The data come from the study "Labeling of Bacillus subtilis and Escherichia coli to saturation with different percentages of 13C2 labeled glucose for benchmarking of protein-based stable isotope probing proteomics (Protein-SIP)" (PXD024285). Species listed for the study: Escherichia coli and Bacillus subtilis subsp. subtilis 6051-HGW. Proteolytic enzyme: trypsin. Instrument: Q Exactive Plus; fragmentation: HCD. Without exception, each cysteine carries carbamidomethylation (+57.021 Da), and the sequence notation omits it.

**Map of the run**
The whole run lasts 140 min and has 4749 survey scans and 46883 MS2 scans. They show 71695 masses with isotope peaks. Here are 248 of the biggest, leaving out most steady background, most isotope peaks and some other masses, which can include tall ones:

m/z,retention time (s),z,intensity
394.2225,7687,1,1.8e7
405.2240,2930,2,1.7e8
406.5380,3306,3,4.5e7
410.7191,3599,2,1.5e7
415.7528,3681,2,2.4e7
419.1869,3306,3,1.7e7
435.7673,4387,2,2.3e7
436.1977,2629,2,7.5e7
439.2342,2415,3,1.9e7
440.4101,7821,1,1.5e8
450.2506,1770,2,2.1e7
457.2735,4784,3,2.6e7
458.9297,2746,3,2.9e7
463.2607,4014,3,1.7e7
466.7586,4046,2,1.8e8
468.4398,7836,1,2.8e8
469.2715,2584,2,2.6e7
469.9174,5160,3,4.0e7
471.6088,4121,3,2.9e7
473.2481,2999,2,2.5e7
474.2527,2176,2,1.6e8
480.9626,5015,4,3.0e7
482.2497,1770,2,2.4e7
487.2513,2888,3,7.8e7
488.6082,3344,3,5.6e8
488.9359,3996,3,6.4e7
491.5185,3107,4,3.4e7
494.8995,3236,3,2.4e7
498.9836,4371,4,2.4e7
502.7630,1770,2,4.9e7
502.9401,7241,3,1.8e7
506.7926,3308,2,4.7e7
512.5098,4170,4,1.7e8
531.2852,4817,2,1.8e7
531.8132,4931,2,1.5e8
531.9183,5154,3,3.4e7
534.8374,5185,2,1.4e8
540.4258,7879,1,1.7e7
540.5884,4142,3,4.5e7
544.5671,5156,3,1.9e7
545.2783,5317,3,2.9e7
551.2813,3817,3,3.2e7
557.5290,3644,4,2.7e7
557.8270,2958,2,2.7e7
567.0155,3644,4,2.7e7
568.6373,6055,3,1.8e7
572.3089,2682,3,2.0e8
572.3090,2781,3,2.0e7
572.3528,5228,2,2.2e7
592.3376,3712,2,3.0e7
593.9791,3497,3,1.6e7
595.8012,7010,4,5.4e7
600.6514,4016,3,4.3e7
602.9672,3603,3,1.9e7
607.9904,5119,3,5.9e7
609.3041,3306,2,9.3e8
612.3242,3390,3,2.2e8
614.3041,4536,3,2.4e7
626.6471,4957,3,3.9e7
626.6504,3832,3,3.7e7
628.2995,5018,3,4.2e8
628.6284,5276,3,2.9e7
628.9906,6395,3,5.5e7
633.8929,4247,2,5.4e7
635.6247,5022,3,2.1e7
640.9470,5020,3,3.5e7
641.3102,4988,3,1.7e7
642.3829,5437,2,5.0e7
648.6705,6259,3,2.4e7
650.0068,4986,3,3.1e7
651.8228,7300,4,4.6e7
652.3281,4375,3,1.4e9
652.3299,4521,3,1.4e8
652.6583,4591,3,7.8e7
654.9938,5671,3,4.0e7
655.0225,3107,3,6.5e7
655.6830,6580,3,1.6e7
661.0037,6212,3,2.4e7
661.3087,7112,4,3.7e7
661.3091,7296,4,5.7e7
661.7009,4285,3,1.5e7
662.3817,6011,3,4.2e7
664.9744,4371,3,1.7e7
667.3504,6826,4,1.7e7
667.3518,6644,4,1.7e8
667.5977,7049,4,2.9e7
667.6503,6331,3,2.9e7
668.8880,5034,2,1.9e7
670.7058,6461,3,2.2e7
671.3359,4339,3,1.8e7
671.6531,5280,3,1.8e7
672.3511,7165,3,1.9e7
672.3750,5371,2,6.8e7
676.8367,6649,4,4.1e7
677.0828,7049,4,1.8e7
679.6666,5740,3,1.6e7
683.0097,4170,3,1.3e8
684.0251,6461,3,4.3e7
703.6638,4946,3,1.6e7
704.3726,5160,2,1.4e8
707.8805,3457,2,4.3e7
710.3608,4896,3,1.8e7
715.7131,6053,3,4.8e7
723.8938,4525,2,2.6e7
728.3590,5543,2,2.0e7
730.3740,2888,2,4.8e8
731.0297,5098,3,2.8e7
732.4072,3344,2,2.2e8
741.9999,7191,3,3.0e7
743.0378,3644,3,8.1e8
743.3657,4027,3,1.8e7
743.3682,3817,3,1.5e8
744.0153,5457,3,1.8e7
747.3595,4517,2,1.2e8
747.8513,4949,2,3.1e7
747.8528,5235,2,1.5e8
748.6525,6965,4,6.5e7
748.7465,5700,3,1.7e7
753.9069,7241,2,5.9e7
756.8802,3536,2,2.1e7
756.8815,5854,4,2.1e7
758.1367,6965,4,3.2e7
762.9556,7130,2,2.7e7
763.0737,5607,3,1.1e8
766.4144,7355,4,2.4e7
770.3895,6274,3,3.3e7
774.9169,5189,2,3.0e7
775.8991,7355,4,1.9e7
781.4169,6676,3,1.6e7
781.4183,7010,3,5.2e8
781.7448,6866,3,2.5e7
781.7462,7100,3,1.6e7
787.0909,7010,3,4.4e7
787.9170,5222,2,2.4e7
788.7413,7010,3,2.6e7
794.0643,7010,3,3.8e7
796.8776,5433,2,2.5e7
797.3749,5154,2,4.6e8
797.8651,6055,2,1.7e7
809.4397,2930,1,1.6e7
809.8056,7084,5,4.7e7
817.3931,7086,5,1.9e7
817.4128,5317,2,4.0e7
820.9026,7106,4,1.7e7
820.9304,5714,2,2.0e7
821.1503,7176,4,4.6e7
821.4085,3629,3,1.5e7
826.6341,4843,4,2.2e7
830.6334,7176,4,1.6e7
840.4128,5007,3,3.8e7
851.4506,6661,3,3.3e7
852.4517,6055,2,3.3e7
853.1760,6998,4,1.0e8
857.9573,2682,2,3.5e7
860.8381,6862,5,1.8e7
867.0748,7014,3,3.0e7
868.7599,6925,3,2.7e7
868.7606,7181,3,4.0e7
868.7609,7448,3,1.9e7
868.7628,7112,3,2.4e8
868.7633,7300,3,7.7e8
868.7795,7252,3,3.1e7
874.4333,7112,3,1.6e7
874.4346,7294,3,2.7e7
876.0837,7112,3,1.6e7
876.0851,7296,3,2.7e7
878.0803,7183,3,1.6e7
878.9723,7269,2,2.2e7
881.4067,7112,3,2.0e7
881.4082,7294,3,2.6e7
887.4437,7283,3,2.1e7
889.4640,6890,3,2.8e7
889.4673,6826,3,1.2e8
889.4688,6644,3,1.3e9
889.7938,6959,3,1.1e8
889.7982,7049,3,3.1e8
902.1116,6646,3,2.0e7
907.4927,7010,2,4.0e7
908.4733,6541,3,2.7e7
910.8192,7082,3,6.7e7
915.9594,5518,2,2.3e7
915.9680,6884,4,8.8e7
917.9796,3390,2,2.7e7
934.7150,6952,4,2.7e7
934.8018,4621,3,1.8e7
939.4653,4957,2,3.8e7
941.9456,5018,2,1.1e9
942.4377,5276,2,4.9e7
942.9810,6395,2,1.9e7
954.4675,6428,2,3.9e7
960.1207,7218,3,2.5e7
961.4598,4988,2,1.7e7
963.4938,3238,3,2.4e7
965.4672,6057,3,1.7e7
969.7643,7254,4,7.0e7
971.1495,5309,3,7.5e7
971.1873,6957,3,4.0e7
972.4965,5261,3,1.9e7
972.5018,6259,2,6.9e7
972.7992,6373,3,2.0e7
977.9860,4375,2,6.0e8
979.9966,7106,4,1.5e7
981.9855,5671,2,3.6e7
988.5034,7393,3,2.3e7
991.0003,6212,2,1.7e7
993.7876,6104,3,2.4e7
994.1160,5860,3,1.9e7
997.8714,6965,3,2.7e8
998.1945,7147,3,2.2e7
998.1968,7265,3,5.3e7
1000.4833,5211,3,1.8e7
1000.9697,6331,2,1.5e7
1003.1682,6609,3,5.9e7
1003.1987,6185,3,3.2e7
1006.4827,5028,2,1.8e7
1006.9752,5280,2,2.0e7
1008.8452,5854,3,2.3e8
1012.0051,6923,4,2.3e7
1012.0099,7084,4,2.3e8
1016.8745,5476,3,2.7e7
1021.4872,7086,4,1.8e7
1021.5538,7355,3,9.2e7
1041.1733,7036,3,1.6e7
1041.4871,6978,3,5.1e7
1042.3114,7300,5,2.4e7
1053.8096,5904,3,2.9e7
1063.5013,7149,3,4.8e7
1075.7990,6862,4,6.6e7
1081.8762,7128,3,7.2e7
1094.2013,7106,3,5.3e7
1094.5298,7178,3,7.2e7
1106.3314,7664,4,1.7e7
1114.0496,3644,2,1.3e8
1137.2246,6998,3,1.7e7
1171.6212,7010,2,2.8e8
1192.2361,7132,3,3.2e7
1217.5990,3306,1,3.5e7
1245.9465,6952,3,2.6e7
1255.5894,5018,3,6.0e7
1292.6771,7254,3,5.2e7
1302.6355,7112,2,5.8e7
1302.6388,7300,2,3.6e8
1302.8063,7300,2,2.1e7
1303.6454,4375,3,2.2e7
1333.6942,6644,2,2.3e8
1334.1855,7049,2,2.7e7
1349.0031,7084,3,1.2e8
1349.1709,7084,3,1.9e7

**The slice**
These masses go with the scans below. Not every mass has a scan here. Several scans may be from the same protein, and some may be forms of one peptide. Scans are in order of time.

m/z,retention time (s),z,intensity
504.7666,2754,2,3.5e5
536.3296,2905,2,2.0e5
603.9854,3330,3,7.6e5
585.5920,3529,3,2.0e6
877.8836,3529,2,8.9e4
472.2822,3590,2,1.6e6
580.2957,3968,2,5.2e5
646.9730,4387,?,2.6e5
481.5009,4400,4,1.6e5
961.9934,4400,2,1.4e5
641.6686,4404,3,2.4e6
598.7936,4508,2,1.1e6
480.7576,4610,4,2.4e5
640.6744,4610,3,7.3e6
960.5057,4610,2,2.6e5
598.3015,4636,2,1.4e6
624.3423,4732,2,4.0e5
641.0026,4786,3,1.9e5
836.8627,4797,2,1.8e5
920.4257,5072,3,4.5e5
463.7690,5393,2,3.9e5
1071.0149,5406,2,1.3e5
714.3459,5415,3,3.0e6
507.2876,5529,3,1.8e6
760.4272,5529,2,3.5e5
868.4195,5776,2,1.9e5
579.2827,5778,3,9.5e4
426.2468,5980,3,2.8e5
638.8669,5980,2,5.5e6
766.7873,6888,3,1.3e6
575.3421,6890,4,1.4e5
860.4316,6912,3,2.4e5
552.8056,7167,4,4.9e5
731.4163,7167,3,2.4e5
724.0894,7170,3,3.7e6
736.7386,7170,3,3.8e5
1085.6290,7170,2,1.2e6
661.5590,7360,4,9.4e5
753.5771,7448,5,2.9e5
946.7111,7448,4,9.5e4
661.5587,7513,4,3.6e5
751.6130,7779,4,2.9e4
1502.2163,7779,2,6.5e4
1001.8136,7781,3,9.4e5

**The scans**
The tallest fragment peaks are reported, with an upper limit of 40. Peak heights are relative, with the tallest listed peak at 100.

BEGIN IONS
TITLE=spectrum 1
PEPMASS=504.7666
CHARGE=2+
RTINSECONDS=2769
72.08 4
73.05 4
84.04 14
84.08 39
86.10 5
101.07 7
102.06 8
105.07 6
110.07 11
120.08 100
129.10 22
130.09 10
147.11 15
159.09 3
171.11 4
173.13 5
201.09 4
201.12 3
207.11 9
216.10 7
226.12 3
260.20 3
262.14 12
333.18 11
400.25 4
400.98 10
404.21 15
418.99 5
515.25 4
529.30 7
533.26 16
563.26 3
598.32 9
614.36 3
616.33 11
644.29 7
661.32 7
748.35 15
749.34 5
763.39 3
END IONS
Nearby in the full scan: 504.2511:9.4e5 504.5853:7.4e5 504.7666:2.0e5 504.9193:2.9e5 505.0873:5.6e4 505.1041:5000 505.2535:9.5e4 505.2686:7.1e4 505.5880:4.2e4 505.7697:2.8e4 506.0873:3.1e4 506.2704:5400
Peak labels: 147.11 is y1 +K, 260.20 is y2 +L, 614.36 is y5 +PAW, 563.26 is b5, 749.34 is b6 +W, 129.10 is y1-H2O, 130.09 is y1-NH3, 84.04 is imm(E-H2O), 84.08 is imm(K-NH3), 86.10 is imm(L/I), 101.07 is imm(Q), 102.06 is imm(E), 110.07 is imm(H), 159.09 is imm(W)
Suggested sequence: HQEPAWLK
Certainty: good
Probably mixed in: KTVAESFSQEAADK (3+, m/z 504.25): 262.14 is y2, 333.18 is y3, 400.25 is b4, 404.21 is y4, 529.30 is b5, 533.26 is y5, 616.33 is b6, 661.32 is y6, 748.35 is y7, 763.39 is b7

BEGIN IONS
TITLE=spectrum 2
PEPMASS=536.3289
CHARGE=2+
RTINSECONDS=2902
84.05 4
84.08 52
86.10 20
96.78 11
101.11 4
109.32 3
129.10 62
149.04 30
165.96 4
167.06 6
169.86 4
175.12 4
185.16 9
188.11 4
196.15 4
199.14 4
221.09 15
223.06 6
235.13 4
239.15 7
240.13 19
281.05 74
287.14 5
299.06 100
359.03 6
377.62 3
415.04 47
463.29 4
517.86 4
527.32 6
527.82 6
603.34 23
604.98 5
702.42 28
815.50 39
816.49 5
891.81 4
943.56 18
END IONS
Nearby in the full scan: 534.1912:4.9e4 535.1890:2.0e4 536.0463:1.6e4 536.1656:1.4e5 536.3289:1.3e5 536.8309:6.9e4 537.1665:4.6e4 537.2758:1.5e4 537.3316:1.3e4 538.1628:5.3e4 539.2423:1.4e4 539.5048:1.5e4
Peak labels: 175.12 is y1 +R, 603.34 is y5, 702.42 is y6 +V, 815.50 is y7 +L, 943.56 is y8 +Q, 287.14 is y2-NH3, 239.15 is b2-H2O, 240.13 is b2-NH3, 101.11 is a1, 527.32 is prec-H2O^2, 527.82 is prec-NH3^2, 84.05 is imm(E-H2O), 84.08 is imm(K-NH3), 86.10 is imm(L/I)
Suggested sequence: KQLVSVIER
Certainty: firm

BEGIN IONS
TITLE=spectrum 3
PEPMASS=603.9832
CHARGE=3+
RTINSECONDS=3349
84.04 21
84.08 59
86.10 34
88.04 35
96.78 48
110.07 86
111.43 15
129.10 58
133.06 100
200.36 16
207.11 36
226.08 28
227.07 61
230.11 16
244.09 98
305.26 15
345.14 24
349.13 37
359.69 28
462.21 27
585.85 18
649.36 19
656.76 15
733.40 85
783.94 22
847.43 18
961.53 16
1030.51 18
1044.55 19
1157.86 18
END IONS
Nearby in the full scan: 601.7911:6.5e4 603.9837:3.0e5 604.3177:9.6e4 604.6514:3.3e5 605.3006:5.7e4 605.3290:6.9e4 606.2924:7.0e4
Peak labels: 649.36 is y11^2, 733.40 is y13^2 +PA, 783.94 is y14^2 +T, 244.09 is b2 +DQ, 345.14 is b3 +T, 129.10 is y1-H2O, 226.08 is b2-H2O, 227.07 is b2-NH3, 88.04 is a1, 230.11 is internal QT, 84.04 is imm(E-H2O), 84.08 is imm(K-NH3), 86.10 is imm(L/I), 110.07 is imm(H)
Suggested sequence: DQTPAHLSLSQELKDK
Certainty: tentative

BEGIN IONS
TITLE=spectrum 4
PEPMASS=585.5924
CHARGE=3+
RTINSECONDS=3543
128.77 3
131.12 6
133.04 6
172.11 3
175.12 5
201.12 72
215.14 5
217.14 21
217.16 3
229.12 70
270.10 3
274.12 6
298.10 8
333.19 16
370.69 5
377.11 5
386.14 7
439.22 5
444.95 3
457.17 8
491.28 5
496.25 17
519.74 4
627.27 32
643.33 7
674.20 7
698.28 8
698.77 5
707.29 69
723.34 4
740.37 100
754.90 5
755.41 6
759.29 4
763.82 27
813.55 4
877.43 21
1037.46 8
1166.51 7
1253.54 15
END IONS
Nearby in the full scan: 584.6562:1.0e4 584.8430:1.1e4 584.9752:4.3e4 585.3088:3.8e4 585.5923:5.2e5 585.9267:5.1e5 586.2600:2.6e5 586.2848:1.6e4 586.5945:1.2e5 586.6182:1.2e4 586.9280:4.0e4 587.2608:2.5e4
Peak labels: 175.12 is y1 +R, 333.19 is y3 +TG, 496.25 is y4 +Y, 643.33 is y5 +F, 740.37 is y6 +P, 370.69 is y6^2, 877.43 is y7 +H, 439.22 is y7^2, 1037.46 is y8 +C, 1166.51 is y9 +E, 1253.54 is y10 +S, 627.27 is y10^2, 707.29 is y11^2 +C, 763.82 is y12^2 +I, 229.12 is b2 +VE, 723.34 is y6-NH3, 698.28 is y11-H2O^2, 698.77 is y11-NH3^2, 201.12 is a2, 270.10 is internal CH-CO, 274.12 is internal IC, 298.10 is internal CH, 377.11 is internal CSE, 133.04 is imm(C(cam))
Suggested sequence: VEICSECHPFYTGR
Certainty: firm

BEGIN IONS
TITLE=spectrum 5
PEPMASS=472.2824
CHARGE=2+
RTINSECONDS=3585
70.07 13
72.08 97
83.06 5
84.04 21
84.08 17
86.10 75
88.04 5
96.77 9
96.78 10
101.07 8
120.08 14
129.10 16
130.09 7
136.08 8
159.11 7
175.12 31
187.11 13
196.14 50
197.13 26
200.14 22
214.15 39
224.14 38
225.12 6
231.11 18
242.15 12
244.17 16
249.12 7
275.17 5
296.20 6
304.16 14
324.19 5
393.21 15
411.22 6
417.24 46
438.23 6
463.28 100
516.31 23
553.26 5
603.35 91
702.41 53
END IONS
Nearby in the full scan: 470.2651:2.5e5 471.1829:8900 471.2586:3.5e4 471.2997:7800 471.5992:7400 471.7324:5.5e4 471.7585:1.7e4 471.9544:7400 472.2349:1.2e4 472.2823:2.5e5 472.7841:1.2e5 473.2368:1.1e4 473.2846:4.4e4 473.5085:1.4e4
Relative to scan 2, this peptide measures about 128.09 Da lighter. Recurring here: that scan's y1, y5 and y6.
Peak labels: 175.12 is y1 +R, 304.16 is y2 +E, 417.24 is y3 +I, 516.31 is y4 +V, 603.35 is y5 +S, 702.41 is y6 +V, 242.15 is b2 +QL, 224.14 is b2-H2O, 225.12 is b2-NH3, 324.19 is b3-NH3, 411.22 is b4-NH3, 101.07 is a1, 214.15 is a2, 463.28 is prec-H2O^2, 159.11 is internal VS-CO, 187.11 is internal VS, 72.08 is imm(V), 84.04 is imm(E-H2O), 86.10 is imm(L/I)
Suggested sequence: QLVSVIER
Certainty: firm

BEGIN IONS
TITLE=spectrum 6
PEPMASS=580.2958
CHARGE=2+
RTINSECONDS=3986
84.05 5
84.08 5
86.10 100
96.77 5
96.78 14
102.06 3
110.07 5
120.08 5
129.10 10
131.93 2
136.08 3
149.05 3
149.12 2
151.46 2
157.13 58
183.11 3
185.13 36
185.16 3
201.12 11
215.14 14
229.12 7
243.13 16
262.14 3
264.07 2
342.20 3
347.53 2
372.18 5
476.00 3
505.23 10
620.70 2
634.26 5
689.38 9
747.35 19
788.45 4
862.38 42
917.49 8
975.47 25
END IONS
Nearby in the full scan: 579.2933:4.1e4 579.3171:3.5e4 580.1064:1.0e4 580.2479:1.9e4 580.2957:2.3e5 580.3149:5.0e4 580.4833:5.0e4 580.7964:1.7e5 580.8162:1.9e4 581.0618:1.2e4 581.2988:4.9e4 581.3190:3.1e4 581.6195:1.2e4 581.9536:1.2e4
Peak labels: 262.14 is y2 +DK, 505.23 is y4 +NE, 634.26 is y5 +E, 747.35 is y6 +I, 862.38 is y7 +D, 975.47 is y8 +I, 185.13 is b2 +AL, 129.10 is y1-H2O, 157.13 is a2, 201.12 is internal ID-CO, 215.14 is internal IE-CO, 229.12 is internal ID, 243.13 is internal IE, 342.20 is internal LID, 84.05 is imm(E-H2O), 84.08 is imm(K-NH3), 86.10 is imm(L/I), 102.06 is imm(E)
Suggested sequence: ALIDIENEDK
Certainty: firm

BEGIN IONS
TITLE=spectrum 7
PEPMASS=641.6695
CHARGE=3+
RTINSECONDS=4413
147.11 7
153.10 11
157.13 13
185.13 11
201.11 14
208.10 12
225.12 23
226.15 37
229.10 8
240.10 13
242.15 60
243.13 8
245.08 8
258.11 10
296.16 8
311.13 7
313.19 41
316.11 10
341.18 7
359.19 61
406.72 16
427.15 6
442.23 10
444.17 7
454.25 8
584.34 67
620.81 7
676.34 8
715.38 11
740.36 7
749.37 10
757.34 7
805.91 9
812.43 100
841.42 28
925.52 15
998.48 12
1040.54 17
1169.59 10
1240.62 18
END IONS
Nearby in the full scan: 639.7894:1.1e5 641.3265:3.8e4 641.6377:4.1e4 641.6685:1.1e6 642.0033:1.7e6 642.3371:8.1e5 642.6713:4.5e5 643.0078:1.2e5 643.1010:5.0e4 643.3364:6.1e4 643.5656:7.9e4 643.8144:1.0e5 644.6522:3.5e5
Peak labels: 147.11 is y1 +K, 359.19 is y3 +PD, 584.34 is y5 +PK, 715.38 is y6 +M, 812.43 is y7 +P, 406.72 is y7^2, 925.52 is y8 +L, 1040.54 is y9 +D, 1169.59 is y10 +E, 1240.62 is y11 +A, 620.81 is y11^2, 749.37 is y13^2 +EQ, 805.91 is y14^2 +L, 841.42 is y15^2 +A, 242.15 is b2 +LQ, 313.19 is b3 +A, 998.48 is b9, 341.18 is y3-H2O, 676.34 is y12-NH3^2, 740.36 is y13-H2O^2, 225.12 is b2-NH3, 296.16 is b3-NH3, 157.13 is internal AL-CO, 185.13 is internal AL, 201.11 is internal PM-CO, 226.15 is internal PK, 229.10 is internal PM, 240.10 is internal EQ-H2O, 243.13 is internal LE, 245.08 is internal ED, 258.11 is internal EQ, 316.11 is internal AED, 442.23 is internal QALE, 444.17 is internal QAED, 454.25 is internal PMPK
Suggested sequence: LQALEQAEDLPMPKPDK
Certainty: firm

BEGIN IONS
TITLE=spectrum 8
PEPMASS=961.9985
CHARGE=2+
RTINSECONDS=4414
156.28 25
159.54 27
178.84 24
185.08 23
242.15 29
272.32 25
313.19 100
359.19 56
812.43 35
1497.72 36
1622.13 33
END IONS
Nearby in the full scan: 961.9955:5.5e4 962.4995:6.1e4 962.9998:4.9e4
Same neutral mass as scan 7, at another charge and at about the same time. Recurring here: that scan's b2, b3, y3 and y7.
Peak labels: 359.19 is y3 +PDK, 812.43 is y7, 1497.72 is y13, 242.15 is b2 +LQ, 313.19 is b3 +A
Suggested sequence: LQALEQAEDLPMPKPDK
Certainty: good

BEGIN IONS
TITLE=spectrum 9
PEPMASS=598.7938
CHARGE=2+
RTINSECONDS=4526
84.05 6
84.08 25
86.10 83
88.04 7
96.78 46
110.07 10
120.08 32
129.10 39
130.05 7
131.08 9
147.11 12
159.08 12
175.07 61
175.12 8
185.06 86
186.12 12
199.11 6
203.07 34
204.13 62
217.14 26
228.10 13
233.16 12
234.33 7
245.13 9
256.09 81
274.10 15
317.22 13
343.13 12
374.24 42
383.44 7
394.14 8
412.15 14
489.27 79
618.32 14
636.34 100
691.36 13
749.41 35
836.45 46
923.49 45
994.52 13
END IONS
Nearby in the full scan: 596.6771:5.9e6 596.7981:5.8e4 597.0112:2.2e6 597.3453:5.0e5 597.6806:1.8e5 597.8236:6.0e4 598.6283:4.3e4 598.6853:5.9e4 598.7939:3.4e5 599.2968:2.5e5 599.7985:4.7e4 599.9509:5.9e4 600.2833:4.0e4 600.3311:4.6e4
Peak labels: 147.11 is y1 +K, 204.13 is y2 +G, 317.22 is y3 +I, 374.24 is y4 +G, 489.27 is y5 +N(deam), 636.34 is y6 +F, 749.41 is y7 +I, 836.45 is y8 +S, 923.49 is y9 +S, 994.52 is y10 +A, 203.07 is b2 +DS, 274.10 is b3 +A, 129.10 is y1-H2O, 186.12 is y2-H2O, 185.06 is b2-H2O, 256.09 is b3-H2O, 343.13 is b4-H2O, 88.04 is a1, 175.07 is a2, 131.08 is internal SA-CO, 159.08 is internal SA, 84.08 is imm(K-NH3), 86.10 is imm(L/I), 120.08 is imm(F)
Suggested sequence: DSASSIFN(deam)GIGK
Certainty: firm

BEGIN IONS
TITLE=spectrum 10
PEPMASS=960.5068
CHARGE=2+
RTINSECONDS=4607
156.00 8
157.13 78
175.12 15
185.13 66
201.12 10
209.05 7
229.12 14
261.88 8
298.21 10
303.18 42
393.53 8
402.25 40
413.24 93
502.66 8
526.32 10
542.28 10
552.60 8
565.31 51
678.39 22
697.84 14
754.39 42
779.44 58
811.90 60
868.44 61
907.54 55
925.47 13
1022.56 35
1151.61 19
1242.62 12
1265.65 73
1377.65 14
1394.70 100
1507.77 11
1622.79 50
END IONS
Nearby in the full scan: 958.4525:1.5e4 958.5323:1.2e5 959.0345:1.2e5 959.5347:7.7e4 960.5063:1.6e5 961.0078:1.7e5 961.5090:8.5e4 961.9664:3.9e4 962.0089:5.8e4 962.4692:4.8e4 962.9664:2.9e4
Against scan 6, the neutral mass is about 760.42 Da heavier. Recurring here: that scan's b2. Shifted by that mass: scan 6's y2 to 1022.56 (y8 here), y4 to 1265.65 (y10 here), y5 to 1394.70 (y11 here), y6 to 1507.77 (y12 here), y7 to 1622.79 (y13 here).
Peak labels: 175.12 is y1 +R, 303.18 is y2 +Q, 402.25 is y3 +V, 565.31 is y4 +Y, 678.39 is y5 +L, 779.44 is y6 +T, 907.54 is y7 +K, 1022.56 is y8 +D, 1151.61 is y9 +E, 1265.65 is y10 +N, 1394.70 is y11 +E, 697.84 is y11^2, 1507.77 is y12 +I, 754.39 is y12^2, 1622.79 is y13 +D, 811.90 is y13^2, 868.44 is y14^2 +I, 185.13 is b2 +AL, 298.21 is b3 +I, 413.24 is b4 +D, 526.32 is b5 +I, 1242.62 is b11, 1377.65 is y11-NH3, 157.13 is a2, 201.12 is internal ID-CO, 229.12 is internal ID
Suggested sequence: ALIDIENEDKTLYVQR
Certainty: firm

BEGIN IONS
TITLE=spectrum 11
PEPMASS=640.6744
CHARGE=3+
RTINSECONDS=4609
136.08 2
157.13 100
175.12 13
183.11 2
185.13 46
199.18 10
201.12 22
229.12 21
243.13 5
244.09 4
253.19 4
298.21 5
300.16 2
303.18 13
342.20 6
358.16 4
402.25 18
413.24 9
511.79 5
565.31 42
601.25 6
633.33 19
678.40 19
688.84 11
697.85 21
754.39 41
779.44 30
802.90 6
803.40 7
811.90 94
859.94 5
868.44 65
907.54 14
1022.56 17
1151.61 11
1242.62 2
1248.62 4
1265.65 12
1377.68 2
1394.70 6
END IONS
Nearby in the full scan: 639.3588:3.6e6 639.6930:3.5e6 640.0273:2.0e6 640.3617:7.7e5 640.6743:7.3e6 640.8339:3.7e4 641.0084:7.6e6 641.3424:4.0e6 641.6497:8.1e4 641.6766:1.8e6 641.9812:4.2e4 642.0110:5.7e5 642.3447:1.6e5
The same neutral mass as scan 10, in a different charge state and at about the same time. Recurring here: that scan's y8, y9, y10, y11, y11^2, y12^2, y13^2 and y14^2.
Peak labels: 175.12 is y1 +R, 303.18 is y2 +Q, 402.25 is y3 +V, 565.31 is y4 +Y, 678.40 is y5 +L, 779.44 is y6 +T, 907.54 is y7 +K, 1022.56 is y8 +D, 511.79 is y8^2, 1151.61 is y9 +E, 1265.65 is y10 +N, 633.33 is y10^2, 1394.70 is y11 +E, 697.85 is y11^2, 754.39 is y12^2 +I, 811.90 is y13^2 +D, 868.44 is y14^2 +I, 185.13 is b2 +AL, 298.21 is b3 +I, 413.24 is b4 +D, 1242.62 is b11, 1248.62 is y10-NH3, 688.84 is y11-H2O^2, 802.90 is y13-H2O^2, 803.40 is y13-NH3^2, 157.13 is a2, 201.12 is internal ID-CO, 229.12 is internal ID, 243.13 is internal IE, 244.09 is internal EN, 342.20 is internal LID, 358.16 is internal DIE, 136.08 is imm(Y)
Suggested sequence: ALIDIENEDKTLYVQR
Certainty: firm

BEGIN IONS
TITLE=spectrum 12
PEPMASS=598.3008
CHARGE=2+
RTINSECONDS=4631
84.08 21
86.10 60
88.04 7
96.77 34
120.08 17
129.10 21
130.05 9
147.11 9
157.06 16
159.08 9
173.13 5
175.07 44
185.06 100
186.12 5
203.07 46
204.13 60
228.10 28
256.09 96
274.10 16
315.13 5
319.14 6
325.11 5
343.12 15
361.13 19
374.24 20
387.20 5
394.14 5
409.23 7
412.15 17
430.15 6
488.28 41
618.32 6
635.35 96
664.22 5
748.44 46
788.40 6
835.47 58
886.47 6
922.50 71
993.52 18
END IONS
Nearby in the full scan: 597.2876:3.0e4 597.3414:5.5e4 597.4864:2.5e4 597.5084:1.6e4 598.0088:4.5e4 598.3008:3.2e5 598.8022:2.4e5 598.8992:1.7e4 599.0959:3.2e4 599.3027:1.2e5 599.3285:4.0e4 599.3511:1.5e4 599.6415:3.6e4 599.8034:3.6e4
Relative to scan 9, this peptide measures about 0.99 Da lighter. Shared peaks include scan 9's b2, b3, y1, y2 and y4. Moved by the same mass: that scan's y5 to 488.28, y6 to 635.35, y7 to 748.44, y8 to 835.47, y9 to 922.50.
Peak labels: 147.11 is y1 +K, 204.13 is y2 +G, 374.24 is y4 +GI, 488.28 is y5 +N, 635.35 is y6 +F, 748.44 is y7 +I, 835.47 is y8 +S, 922.50 is y9 +S, 203.07 is b2 +DS, 274.10 is b3 +A, 361.13 is b4 +S, 129.10 is y1-H2O, 186.12 is y2-H2O, 618.32 is y6-NH3, 409.23 is y8-H2O^2, 185.06 is b2-H2O, 256.09 is b3-H2O, 343.12 is b4-H2O, 430.15 is b5-H2O, 88.04 is a1, 175.07 is a2, 159.08 is internal SA, 319.14 is internal FNG, 84.08 is imm(K-NH3), 86.10 is imm(L/I), 120.08 is imm(F)
Suggested sequence: DSASSIFNGIGK
Certainty: firm

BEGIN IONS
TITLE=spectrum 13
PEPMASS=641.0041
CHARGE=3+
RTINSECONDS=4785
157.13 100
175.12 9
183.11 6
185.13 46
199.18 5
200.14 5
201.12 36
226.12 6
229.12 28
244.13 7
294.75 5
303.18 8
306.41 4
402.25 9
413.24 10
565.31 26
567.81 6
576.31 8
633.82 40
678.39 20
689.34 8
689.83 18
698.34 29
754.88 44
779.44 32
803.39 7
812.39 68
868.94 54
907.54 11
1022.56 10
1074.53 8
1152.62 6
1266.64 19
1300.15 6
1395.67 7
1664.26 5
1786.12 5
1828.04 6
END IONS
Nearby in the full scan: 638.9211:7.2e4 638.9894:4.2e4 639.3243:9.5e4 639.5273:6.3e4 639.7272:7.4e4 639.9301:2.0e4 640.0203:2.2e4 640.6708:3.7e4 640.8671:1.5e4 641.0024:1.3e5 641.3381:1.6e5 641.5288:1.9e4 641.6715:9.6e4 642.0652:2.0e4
Compared with scan 11, this peptide measures about 0.99 Da heavier. The peaks in common include that scan's y1, y2, y3, y4, y5, y6, y7 and y8. Shifted by that mass, divided by the ion's charge: scan 11's y10 to 1266.64, y10^2 to 633.82, y11 to 1395.67, y11^2 to 698.34, y12^2 to 754.88.
Peak labels: 175.12 is y1 +R, 303.18 is y2 +Q, 402.25 is y3 +V, 565.31 is y4 +Y, 678.39 is y5 +L, 779.44 is y6 +T, 907.54 is y7 +K, 1022.56 is y8 +D, 576.31 is y9^2 +E, 1266.64 is y10 +N(deam), 633.82 is y10^2, 1395.67 is y11 +E, 698.34 is y11^2, 754.88 is y12^2 +I, 812.39 is y13^2 +D, 868.94 is y14^2 +I, 185.13 is b2 +AL, 413.24 is b4 +ID, 689.34 is y11-H2O^2, 689.83 is y11-NH3^2, 803.39 is y13-H2O^2, 157.13 is a2, 201.12 is internal ID-CO, 229.12 is internal ID, 244.13 is internal DK
Suggested sequence: ALIDIEN(deam)EDKTLYVQR
Certainty: firm

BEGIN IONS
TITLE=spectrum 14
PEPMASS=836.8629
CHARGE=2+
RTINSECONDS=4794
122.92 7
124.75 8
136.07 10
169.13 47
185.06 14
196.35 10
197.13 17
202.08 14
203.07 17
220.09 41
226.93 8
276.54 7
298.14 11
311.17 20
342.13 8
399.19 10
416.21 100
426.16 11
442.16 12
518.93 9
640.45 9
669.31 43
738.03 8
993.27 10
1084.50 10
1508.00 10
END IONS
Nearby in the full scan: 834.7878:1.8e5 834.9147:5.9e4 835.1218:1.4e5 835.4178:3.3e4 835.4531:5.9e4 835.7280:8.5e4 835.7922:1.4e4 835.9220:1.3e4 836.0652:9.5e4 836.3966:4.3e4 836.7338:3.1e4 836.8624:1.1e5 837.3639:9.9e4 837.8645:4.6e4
Peak labels: 220.09 is y2 +NS, 416.21 is y4 +PV, 1084.50 is y10, 203.07 is b2 +DS, 202.08 is y2-H2O, 399.19 is y4-NH3, 185.06 is b2-H2O, 442.16 is b5-H2O, 169.13 is internal PV-CO, 197.13 is internal PV, 298.14 is internal EPA, 311.17 is internal PVN, 342.13 is internal DEP, 669.31 is internal PAEELE
Suggested sequence: DSAADEPAEELEPVNS
Certainty: good

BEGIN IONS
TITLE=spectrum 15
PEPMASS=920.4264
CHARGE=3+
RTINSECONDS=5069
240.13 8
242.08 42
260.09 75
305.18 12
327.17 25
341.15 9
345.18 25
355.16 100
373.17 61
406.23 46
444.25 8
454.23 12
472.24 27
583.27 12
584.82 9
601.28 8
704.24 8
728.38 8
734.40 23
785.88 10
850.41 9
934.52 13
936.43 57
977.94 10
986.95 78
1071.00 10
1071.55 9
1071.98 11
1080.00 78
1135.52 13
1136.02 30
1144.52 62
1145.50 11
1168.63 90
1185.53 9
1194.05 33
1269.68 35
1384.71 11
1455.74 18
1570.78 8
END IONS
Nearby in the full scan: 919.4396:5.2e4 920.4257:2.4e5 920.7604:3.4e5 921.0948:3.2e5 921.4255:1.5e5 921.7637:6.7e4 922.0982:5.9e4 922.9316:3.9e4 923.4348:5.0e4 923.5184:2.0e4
Peak labels: 305.18 is y3 +SAK, 406.23 is y4 +T, 734.40 is y7 +TNI, 934.52 is y9 +SI, 1168.63 is y11 +PH, 584.82 is y11^2, 1269.68 is y12 +T, 1384.71 is y13 +D, 1455.74 is y14 +A, 728.38 is y14^2, 1570.78 is y15 +D, 785.88 is y15^2, 850.41 is y16^2 +E, 936.43 is y18^2 +GD, 986.95 is y19^2 +T, 1080.00 is y20^2 +W, 1144.52 is y21^2 +E, 1194.05 is y22^2 +V, 260.09 is b3 +DGS, 373.17 is b4 +I, 472.24 is b5 +V, 601.28 is b6 +E, 977.94 is y19-H2O^2, 1071.00 is y20-H2O^2, 1135.52 is y21-H2O^2, 1136.02 is y21-NH3^2, 1185.53 is y22-NH3^2, 242.08 is b3-H2O, 355.16 is b4-H2O, 454.23 is b5-H2O, 583.27 is b6-H2O, 345.18 is a4, 444.25 is a5
Suggested sequence: DGSIVEWTGDEDADTPHSITNITSAK
Certainty: firm

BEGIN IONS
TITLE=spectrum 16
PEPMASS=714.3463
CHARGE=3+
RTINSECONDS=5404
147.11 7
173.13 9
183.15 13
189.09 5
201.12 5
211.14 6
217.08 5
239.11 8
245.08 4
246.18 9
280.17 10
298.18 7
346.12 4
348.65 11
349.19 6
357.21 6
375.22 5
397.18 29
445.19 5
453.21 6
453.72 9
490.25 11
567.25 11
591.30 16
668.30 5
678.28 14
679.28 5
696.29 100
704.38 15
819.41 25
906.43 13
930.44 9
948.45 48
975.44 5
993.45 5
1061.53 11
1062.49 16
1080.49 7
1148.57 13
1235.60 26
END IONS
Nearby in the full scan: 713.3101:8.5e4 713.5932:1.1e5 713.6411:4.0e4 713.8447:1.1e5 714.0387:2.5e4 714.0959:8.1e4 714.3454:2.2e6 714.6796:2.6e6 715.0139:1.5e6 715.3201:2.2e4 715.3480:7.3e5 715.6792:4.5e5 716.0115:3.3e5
Peak labels: 147.11 is y1 +K, 246.18 is y2 +V, 375.22 is y3 +E, 490.25 is y4 +D, 591.30 is y5 +T, 704.38 is y6 +L, 819.41 is y7 +D, 948.45 is y8 +E, 1061.53 is y9 +L, 1148.57 is y10 +S, 1235.60 is y11 +S, 239.11 is b2 +HT, 453.21 is b4 +VD, 567.25 is b5 +N, 696.29 is b6 +E, 348.65 is b6^2, 397.18 is b7^2 +P, 906.43 is b8 +L, 453.72 is b8^2, 993.45 is b9 +S, 1080.49 is b10 +S, 357.21 is y3-H2O, 930.44 is y8-H2O, 678.28 is b6-H2O, 975.44 is b9-H2O, 1062.49 is b10-H2O, 668.30 is a6, 173.13 is internal TV-CO, 183.15 is internal PL-CO, 189.09 is internal TD-CO, 201.12 is internal TV, 211.14 is internal PL, 217.08 is internal TD, 245.08 is internal ED, 280.17 is internal PLS-H2O, 298.18 is internal PLS, 346.12 is internal TDE, 445.19 is internal SLED
Suggested sequence: HTVDNEPLSSLEDLTDEVK
Certainty: firm

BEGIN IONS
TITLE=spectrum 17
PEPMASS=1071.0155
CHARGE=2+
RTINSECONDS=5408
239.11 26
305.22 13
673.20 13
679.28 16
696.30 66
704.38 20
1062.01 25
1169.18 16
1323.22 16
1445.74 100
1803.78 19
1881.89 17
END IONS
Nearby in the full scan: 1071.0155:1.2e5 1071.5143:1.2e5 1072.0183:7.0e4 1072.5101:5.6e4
The same neutral mass as scan 16, in a different charge state and at about the same time. The peaks in common include that scan's b2, b6 and y6.
Peak labels: 704.38 is y6, 1445.74 is y13, 239.11 is b2 +HT, 696.30 is b6, 679.28 is b6-NH3, 1062.01 is prec-H2O^2
Suggested sequence: HTVDNEPLSSLEDLTDEVK
Certainty: tentative

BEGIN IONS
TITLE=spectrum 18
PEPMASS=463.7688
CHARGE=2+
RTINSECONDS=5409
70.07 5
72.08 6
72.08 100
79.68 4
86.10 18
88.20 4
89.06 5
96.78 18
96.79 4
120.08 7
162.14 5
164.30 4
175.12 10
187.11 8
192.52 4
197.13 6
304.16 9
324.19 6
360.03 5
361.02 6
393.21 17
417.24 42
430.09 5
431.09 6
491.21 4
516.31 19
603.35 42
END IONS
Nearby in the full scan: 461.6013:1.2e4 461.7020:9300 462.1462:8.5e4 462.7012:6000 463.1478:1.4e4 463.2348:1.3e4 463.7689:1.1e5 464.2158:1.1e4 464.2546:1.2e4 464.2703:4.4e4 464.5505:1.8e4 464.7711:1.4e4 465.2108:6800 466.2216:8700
Against scan 5, the neutral mass is about 17.03 Da lighter. Shared peaks include scan 5's y1, y2, y3, y4 and y5.
Peak labels: 175.12 is y1 +R, 304.16 is y2 +E, 417.24 is y3 +I, 516.31 is y4 +V, 603.35 is y5 +S, 324.19 is b3 +(pyro)-QLV, 393.21 is b4-H2O, 197.13 is a2, 187.11 is internal VS, 72.08 is imm(V), 86.10 is imm(L/I)
Suggested sequence: (pyro)-QLVSVIER
Certainty: firm

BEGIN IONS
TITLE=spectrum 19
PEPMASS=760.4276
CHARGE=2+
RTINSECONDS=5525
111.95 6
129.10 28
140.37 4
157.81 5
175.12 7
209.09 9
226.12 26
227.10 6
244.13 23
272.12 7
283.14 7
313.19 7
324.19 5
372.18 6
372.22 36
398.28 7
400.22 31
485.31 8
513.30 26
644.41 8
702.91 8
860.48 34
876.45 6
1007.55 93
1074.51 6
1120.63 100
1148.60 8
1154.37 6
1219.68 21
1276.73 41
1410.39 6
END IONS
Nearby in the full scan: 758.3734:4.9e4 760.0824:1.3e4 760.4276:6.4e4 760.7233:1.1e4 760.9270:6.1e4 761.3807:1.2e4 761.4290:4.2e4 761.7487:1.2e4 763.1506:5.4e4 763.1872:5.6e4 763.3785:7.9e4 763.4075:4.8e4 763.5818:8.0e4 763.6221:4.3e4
Peak labels: 175.12 is y1 +R, 644.41 is y6, 860.48 is y8 +TD, 1007.55 is y9 +F, 1120.63 is y10 +I, 1276.73 is y12 +GV, 702.91 is y13^2 +K, 244.13 is b2 +DK, 400.22 is b4 +GV, 513.30 is b5 +I, 876.45 is b8 +FTD, 226.12 is b2-H2O, 227.10 is b2-NH3, 283.14 is b3-H2O, 372.22 is a4, 485.31 is a5, 398.28 is internal KGVI
Suggested sequence: DKGVIFTDILTAAR
Certainty: firm

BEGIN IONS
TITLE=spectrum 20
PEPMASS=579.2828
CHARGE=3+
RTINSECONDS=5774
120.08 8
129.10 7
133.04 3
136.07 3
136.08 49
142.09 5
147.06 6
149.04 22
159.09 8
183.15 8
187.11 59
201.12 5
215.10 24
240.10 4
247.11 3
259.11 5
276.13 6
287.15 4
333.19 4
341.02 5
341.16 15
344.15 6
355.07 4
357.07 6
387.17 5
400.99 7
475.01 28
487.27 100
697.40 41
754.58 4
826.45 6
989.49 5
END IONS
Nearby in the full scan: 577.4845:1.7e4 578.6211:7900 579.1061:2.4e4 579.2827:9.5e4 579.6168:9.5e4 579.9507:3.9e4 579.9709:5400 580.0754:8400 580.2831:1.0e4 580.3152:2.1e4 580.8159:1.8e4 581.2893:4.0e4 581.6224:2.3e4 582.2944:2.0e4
Peak labels: 333.19 is y2 +WK, 487.27 is y4 +PG, 697.40 is y6 +PI, 826.45 is y7 +E, 989.49 is y8 +Y, 215.10 is b2 +DV, 344.15 is b3 +E, 129.10 is y1-H2O, 187.11 is a2, 276.13 is internal FQ, 341.16 is internal PGW, 120.08 is imm(F), 136.08 is imm(Y), 159.09 is imm(W)
Suggested sequence: DVEFQQYEPIPGWK
Certainty: firm

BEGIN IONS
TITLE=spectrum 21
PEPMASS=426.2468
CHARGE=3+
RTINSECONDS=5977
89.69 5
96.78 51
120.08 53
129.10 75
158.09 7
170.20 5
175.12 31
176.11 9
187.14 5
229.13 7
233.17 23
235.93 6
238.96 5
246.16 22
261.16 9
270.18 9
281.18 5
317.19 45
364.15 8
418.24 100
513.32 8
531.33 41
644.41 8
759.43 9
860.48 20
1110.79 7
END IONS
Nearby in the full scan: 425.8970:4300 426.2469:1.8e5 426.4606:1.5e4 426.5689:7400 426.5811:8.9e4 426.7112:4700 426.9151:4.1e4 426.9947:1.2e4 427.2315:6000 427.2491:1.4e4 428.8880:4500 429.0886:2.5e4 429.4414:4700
Against scan 19, this peptide measures about 243.12 Da lighter. The peaks in common include that scan's y1, y6 and y8. Shifted by that mass: that scan's b5 to 270.18 (b3 here).
Peak labels: 175.12 is y1 +R, 246.16 is y2 +A, 317.19 is y3 +A, 418.24 is y4 +T, 531.33 is y5 +L, 644.41 is y6 +I, 759.43 is y7 +D, 860.48 is y8 +T, 270.18 is b3 +GVI, 158.09 is y1-NH3, 229.13 is y2-NH3, 513.32 is y5-H2O, 129.10 is a2, 233.17 is internal IF-CO, 261.16 is internal IF, 364.15 is internal FTD, 120.08 is imm(F)
Suggested sequence: GVIFTDILTAAR
Certainty: firm

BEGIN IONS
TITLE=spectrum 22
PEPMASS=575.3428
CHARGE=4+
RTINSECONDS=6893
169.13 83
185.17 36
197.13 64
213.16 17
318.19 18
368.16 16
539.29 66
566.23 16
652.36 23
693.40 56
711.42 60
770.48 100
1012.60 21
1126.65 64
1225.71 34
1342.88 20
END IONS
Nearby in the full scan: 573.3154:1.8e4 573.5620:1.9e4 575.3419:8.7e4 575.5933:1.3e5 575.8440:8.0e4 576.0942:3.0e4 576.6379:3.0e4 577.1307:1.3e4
Peak labels: 770.48 is y7, 1012.60 is y9 +EL, 1126.65 is y10 +N, 1225.71 is y11 +V, 711.42 is y13^2 +PV, 213.16 is b2 +LV, 693.40 is b6, 185.17 is a2, 169.13 is internal PV-CO, 197.13 is internal PV, 368.16 is internal YGF, 539.29 is internal PVVNE, 652.36 is internal PVVNEL
Suggested sequence: LVIYGFLAPVVNELPIEGVKK
Certainty: good

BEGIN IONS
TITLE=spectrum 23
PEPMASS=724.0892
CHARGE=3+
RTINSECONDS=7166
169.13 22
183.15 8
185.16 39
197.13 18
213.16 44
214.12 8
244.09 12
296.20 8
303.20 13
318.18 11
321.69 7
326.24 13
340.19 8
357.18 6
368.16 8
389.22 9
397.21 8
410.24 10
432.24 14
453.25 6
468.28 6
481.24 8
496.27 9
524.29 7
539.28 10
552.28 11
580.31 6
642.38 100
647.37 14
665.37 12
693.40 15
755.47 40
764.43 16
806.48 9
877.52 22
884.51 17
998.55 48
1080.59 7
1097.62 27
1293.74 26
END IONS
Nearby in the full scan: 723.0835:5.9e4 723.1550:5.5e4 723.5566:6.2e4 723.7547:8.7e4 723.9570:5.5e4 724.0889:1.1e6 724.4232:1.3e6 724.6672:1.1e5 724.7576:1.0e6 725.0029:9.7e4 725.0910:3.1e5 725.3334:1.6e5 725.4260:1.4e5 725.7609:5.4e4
Against scan 22, this peptide measures about 128.10 Da lighter. Shared peaks include that scan's b2 and b6. Moved by the same mass, divided by the ion's charge: that scan's y7 to 642.38 (y6 here), y9 to 884.51 (y8 here), y10 to 998.55 (y9 here), y11 to 1097.62 (y10 here), y13^2 to 647.37 (y12^2 here).
Peak labels: 303.20 is y3 +GVK, 432.24 is y4 +E, 642.38 is y6 +PI, 321.69 is y6^2, 755.47 is y7 +L, 884.51 is y8 +E, 998.55 is y9 +N, 1097.62 is y10 +V, 1293.74 is y12 +PV, 647.37 is y12^2, 213.16 is b2 +LV, 326.24 is b3 +I, 693.40 is b6 +YGF, 806.48 is b7 +L, 877.52 is b8 +A, 1080.59 is y10-NH3, 185.16 is a2, 169.13 is internal PV-CO, 197.13 is internal PV, 214.12 is internal VN, 244.09 is internal NE, 296.20 is internal PVV, 318.18 is internal GFL, 340.19 is internal ELP, 357.18 is internal NEL, 368.16 is internal YGF, 389.22 is internal GFLA, 397.21 is internal PIEG, 410.24 is internal PVVN, 481.24 is internal IYGF, 496.27 is internal PIEGV, 539.28 is internal PVVNE
Suggested sequence: LVIYGFLAPVVNELPIEGVK
Certainty: firm

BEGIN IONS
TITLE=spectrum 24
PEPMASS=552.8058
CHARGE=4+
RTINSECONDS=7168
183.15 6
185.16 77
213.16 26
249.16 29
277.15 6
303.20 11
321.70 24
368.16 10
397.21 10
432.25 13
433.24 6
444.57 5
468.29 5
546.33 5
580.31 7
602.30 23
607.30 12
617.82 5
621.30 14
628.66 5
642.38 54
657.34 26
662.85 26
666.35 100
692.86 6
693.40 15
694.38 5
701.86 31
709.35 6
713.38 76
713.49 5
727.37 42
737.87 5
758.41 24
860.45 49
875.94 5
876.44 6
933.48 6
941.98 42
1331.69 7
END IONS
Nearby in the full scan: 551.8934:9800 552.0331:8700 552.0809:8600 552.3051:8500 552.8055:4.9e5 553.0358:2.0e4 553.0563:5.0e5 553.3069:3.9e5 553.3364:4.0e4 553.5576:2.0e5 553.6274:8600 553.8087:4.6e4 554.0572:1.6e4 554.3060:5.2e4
Against scan 23, the neutral mass is about 37.95 Da heavier. The peaks in common include that scan's b2, b6, y3, y4, y6 and y6^2. Shifted by that mass, divided by the ion's charge: that scan's y12 to 1331.69, y12^2 to 666.35.
Peak labels: 303.20 is y3 +GVK, 432.25 is y4 +E, 642.38 is y6 +PI, 321.70 is y6^2, 617.82 is y11^2, 1331.69 is y12 +P, 666.35 is y12^2, 701.86 is y13^2 +A, 758.41 is y14^2 +L, 860.45 is y16^2 +GF, 941.98 is y17^2 +Y, 213.16 is b2 +LV, 546.33 is b5 +IYG, 693.40 is b6 +F, 657.34 is y12-H2O^2, 692.86 is y13-H2O^2, 933.48 is y17-NH3^2, 185.16 is a2, 249.16 is internal IY-CO, 277.15 is internal IY, 368.16 is internal YGF, 397.21 is internal PIEG, 433.24 is internal VIYG
Suggested sequence: LVIYGFLAPVVNELPIEGVK with a calcium ion in place of two protons (+37.947 Da) (unlocalised)
Certainty: good

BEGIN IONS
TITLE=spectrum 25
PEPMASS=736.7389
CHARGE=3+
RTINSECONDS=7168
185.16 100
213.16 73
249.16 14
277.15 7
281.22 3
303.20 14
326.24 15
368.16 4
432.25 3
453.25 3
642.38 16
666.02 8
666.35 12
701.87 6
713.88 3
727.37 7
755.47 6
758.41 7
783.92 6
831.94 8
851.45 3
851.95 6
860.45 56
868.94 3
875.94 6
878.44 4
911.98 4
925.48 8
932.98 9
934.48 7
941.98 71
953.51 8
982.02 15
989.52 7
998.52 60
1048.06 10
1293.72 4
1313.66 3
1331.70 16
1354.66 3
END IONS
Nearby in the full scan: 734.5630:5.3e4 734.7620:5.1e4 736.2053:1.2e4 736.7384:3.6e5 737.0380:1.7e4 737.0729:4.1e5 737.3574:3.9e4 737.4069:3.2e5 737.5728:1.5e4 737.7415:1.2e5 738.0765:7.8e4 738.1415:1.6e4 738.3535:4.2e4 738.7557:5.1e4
The same neutral mass as scan 24, in a different charge state and at about the same time. Shared peaks include scan 24's y4, y6, y12, y12^2, y13^2, y14^2, y16^2 and y17^2.
Peak labels: 303.20 is y3 +GVK, 432.25 is y4 +E, 642.38 is y6 +PI, 755.47 is y7 +L, 1331.70 is y12, 666.35 is y12^2, 701.87 is y13^2 +A, 758.41 is y14^2 +L, 831.94 is y15^2 +F, 860.45 is y16^2 +G, 941.98 is y17^2 +Y, 998.52 is y18^2 +I, 666.02 is y18^3, 1048.06 is y19^2 +V, 213.16 is b2 +LV, 326.24 is b3 +I, 1313.66 is y12-H2O, 851.45 is y16-H2O^2, 851.95 is y16-NH3^2, 932.98 is y17-H2O^2, 989.52 is y18-H2O^2, 185.16 is a2, 249.16 is internal IY-CO, 277.15 is internal IY, 368.16 is internal YGF
Suggested sequence: LVIYGFLAPVVNELPIEGVK and a calcium ion in place of two protons (+37.947 Da), position not fixed by the fragments
Certainty: good

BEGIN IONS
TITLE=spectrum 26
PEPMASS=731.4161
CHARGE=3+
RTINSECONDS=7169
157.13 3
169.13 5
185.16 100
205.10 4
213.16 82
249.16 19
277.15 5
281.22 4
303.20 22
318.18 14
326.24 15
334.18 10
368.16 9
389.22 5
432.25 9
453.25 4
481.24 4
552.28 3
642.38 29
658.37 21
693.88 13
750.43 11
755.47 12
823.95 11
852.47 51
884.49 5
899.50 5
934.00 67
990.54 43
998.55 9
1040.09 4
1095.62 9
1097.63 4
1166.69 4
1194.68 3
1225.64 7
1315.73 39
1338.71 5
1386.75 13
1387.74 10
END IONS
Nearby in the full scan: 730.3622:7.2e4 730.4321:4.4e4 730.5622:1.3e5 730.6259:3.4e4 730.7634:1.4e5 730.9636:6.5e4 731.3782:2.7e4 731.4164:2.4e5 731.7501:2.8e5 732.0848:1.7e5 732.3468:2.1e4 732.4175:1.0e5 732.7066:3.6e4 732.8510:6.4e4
Peak labels: no ion series assigned
Suggested sequence: unknown

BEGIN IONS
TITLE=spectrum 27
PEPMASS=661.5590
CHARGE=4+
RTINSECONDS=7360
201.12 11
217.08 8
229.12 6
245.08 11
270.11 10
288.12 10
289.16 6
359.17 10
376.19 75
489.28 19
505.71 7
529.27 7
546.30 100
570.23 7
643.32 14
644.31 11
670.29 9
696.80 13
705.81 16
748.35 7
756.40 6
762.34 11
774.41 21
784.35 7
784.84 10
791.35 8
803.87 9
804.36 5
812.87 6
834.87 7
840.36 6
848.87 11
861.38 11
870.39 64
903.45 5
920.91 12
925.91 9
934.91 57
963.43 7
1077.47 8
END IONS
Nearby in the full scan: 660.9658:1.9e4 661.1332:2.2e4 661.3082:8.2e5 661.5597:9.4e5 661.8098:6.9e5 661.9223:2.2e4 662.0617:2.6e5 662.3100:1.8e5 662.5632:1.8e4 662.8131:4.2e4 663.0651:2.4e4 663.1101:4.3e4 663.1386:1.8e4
Peak labels: 376.19 is y3 +NSR, 489.28 is y4 +L, 546.30 is y5 +G, 848.87 is b15^2, 359.17 is y3-NH3, 529.27 is y5-NH3, 840.36 is b15-NH3^2
Suggested sequence: YGHHGLGVNQN(deam)QQFDNGVMGLNSR
Certainty: speculative
Not ruled out: YGHHGLGVN(deam)QNQQFDNGVMGLNSR (speculative); YGHHGLGVNQNQQFDN(deam)GVMGLNSR (speculative)
These differ only in where the modification sits.

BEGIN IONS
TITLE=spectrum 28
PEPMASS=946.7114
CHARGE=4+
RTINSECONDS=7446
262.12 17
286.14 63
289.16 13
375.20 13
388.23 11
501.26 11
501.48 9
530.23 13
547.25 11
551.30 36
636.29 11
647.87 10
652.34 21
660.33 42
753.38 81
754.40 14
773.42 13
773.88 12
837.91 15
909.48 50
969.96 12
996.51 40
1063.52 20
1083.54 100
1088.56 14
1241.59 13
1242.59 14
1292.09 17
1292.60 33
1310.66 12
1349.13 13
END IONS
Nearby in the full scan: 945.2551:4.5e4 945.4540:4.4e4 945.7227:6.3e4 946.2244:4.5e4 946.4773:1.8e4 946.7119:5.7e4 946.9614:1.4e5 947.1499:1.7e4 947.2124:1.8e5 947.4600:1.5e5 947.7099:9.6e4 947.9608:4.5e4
Peak labels: 289.16 is y2 +NR, 388.23 is y3 +V, 551.30 is y4 +Y, 652.34 is y5 +T, 753.38 is y6 +T, 909.48 is y8 +GV, 996.51 is y9 +S, 1083.54 is y10 +S, 1310.66 is y12 +NL, 773.88 is y14^2 +VD(na), 837.91 is y16^2 +GA, 969.96 is y18^2 +TY, 1241.59 is y24^2, 1292.09 is y25^2 +T, 286.14 is b3 +DAV, 547.25 is b5 +FN, 660.33 is b6 +I, 773.42 is b7 +I, 1088.56 is b10 +SEV, 530.23 is b5-NH3, 262.12 is internal FN, 375.20 is internal FNI, 1292.60 is y25^2 M+1
Suggested sequence: DAVFNIISEVITGDNASVTYGAVDNLSSGVTTYVNR with a sodium ion in place of a proton (+21.982 Da) (unlocalised)
Certainty: good

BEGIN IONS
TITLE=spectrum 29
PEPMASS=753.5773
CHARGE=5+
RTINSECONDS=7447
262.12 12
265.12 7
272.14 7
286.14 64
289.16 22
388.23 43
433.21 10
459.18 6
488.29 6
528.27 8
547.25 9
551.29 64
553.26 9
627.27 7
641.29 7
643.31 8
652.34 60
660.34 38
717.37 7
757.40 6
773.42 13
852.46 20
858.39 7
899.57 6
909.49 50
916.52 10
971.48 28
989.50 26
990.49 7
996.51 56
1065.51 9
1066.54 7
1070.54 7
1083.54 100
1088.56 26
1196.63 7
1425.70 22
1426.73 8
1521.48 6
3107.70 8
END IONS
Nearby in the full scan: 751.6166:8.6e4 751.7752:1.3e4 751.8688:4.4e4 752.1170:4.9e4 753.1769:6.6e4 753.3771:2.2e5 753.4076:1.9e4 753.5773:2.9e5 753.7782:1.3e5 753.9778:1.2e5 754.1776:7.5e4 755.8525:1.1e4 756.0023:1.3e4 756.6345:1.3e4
Peak labels: 289.16 is y2 +NR, 388.23 is y3 +V, 551.29 is y4 +Y, 652.34 is y5 +T, 852.46 is y7 +VT, 909.49 is y8 +G, 996.51 is y9 +S, 1083.54 is y10 +S, 1196.63 is y11 +L, 1425.70 is y13 +DN, 286.14 is b3 +DAV, 433.21 is b4 +F, 547.25 is b5 +N, 660.34 is b6 +I, 773.42 is b7 +I, 989.50 is b9 +SE, 1088.56 is b10 +V, 272.14 is y2-NH3, 643.31 is b6-NH3, 971.48 is b9-H2O, 262.12 is internal FN, 265.12 is internal TY
Suggested sequence: DAVFNIISEVITGDNASVTYGAVDNLSSGVTTYVNR via the M+2 peak
Certainty: good

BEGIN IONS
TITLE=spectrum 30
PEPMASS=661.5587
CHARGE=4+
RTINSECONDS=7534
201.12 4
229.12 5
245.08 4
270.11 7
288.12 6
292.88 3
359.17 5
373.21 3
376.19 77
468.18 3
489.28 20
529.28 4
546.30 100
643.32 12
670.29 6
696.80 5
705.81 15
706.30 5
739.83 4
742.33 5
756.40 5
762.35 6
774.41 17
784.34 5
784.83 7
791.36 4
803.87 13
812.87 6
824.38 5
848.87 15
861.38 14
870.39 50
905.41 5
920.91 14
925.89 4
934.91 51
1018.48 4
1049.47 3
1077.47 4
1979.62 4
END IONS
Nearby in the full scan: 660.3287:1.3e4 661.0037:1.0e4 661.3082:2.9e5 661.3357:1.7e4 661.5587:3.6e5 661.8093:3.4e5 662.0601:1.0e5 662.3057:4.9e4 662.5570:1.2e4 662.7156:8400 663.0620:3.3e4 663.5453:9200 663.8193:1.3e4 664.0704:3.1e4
Peak labels: 376.19 is y3 +NSR, 489.28 is y4 +L, 546.30 is y5 +G, 791.36 is b14^2, 1049.47 is b19^2, 359.17 is y3-NH3, 529.28 is y5-NH3, 925.89 is b17-NH3^2
Suggested sequence: YGHHGLGVNQN(deam)QQFDNGVMGLNSR
Certainty: speculative
Not ruled out: YGHHGLGVN(deam)QNQQFDNGVMGLNSR (speculative)
These differ only in where the modification sits.

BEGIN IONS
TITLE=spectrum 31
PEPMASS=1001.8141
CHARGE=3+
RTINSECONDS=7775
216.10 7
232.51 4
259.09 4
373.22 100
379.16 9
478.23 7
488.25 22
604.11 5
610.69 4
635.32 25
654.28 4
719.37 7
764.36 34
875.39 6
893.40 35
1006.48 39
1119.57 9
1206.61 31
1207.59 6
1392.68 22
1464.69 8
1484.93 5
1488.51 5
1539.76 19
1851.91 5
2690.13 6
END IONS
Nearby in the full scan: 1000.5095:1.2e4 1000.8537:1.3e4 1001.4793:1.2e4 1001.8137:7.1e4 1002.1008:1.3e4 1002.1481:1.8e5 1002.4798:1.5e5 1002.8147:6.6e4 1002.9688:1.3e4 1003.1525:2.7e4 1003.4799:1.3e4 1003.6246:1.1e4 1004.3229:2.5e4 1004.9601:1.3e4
Peak labels: 373.22 is y3 +PTR, 488.25 is y4 +D, 635.32 is y5 +F, 764.36 is y6 +E, 893.40 is y7 +E, 1006.48 is y8 +L, 1119.57 is y9 +L, 1206.61 is y10 +S, 1392.68 is y11 +W, 1539.76 is y12 +F, 216.10 is b2 +NT, 379.16 is b3 +Y, 478.23 is b4 +V, 719.37 is b6 +QL, 1464.69 is b13, 875.39 is y7-H2O, 1851.91 is y15-NH3, 259.09 is internal EE
Suggested sequence: NTYVQLTEEGTEVFWSLLEEFDPTR
Certainty: firm

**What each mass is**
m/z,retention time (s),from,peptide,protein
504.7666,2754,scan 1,HQEPAWLK,sufD
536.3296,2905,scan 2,KQLVSVIER,sufD
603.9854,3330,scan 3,DQTPAHLSLSQELKDK (uncertain),"sufD, if the peptide is right"
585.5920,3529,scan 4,VEICSECHPFYTGR,rpmE
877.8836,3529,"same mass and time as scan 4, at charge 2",VEICSECHPFYTGR,rpmE
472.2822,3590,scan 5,QLVSVIER,sufD
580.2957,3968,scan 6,ALIDIENEDK,sufD
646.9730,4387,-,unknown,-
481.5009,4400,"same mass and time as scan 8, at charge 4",LQALEQAEDLPMPKPDK,sufD
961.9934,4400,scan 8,LQALEQAEDLPMPKPDK,sufD
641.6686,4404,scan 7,LQALEQAEDLPMPKPDK,sufD
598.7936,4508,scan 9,DSASSIFN(deam)GIGK,sufD
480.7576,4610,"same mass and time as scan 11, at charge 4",ALIDIENEDKTLYVQR,sufD
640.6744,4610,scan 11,ALIDIENEDKTLYVQR,sufD
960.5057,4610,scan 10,ALIDIENEDKTLYVQR,sufD
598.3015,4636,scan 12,DSASSIFNGIGK,sufD
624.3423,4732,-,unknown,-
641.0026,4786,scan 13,ALIDIEN(deam)EDKTLYVQR,sufD
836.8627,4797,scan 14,DSAADEPAEELEPVNS,hpr
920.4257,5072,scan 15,DGSIVEWTGDEDADTPHSITNITSAK,cutI
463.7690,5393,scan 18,(pyro)-QLVSVIER,sufD
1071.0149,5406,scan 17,HTVDNEPLSSLEDLTDEVK (uncertain),"sufD, if the peptide is right"
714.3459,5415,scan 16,HTVDNEPLSSLEDLTDEVK,sufD
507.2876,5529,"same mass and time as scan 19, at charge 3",DKGVIFTDILTAAR,sufD
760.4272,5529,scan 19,DKGVIFTDILTAAR,sufD
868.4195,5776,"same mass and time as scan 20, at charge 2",DVEFQQYEPIPGWK,cutI
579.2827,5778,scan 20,DVEFQQYEPIPGWK,cutI
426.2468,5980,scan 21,GVIFTDILTAAR,sufD
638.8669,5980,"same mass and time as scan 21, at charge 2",GVIFTDILTAAR,sufD
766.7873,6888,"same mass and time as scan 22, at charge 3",LVIYGFLAPVVNELPIEGVKK,sufD
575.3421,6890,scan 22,LVIYGFLAPVVNELPIEGVKK,sufD
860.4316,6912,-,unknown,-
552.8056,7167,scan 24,LVIYGFLAPVVNELPIEGVK + a calcium ion in place of two protons (+37.947 Da) (site open),sufD
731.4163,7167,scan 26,unknown,-
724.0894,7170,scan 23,LVIYGFLAPVVNELPIEGVK,sufD
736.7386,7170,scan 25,"LVIYGFLAPVVNELPIEGVK, carrying a calcium ion in place of two protons (+37.947 Da) at an undetermined site",sufD
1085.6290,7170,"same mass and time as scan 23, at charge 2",LVIYGFLAPVVNELPIEGVK,sufD
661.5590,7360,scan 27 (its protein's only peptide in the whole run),YGHHGLGVNQN(deam)QQFDNGVMGLNSR (only a guess),"Uncharacterized protein (Q8X5R5), if the peptide is right (rests on one peptide)"
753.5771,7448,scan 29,DAVFNIISEVITGDNASVTYGAVDNLSSGVTTYVNR via the M+2 peak,sufD
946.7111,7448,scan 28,"DAVFNIISEVITGDNASVTYGAVDNLSSGVTTYVNR and a sodium ion in place of a proton (+21.982 Da), position not fixed by the fragments",sufD
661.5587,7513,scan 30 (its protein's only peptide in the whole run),YGHHGLGVNQN(deam)QQFDNGVMGLNSR (only a guess),"Uncharacterized protein (Q8X5R5), if the peptide is right (rests on one peptide)"
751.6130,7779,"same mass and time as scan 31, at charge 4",NTYVQLTEEGTEVFWSLLEEFDPTR,hpr
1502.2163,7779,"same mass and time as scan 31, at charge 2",NTYVQLTEEGTEVFWSLLEEFDPTR,hpr
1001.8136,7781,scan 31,NTYVQLTEEGTEVFWSLLEEFDPTR,hpr

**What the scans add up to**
- Scans 1, 2, 5, 6, 7, 8, 9, 10, 11, 12, 13, 16, 18, 19, 21, 22, 23, 24, 25, 28 and 29: 13 peptides of Iron-sulfur cluster assembly protein SufD (sufD, O32165). These scans cover residues 21-28, 32-48, 62-96, 111-124, 213-248, 325-336 and 406-434 of its 437 residues. Scans 3 and 17 may belong here too.
- Scans 14 and 31: 2 peptides of DNA-binding transcriptional repressor ScoC (hpr, P11065). These scans cover residues 101-125 and 188-203 of its 203 residues.
- Scans 15 and 20: 2 peptides of Copper-binding protein CutI (cutI, P94431). These scans cover residues 65-78 and 131-156 of its 204 residues.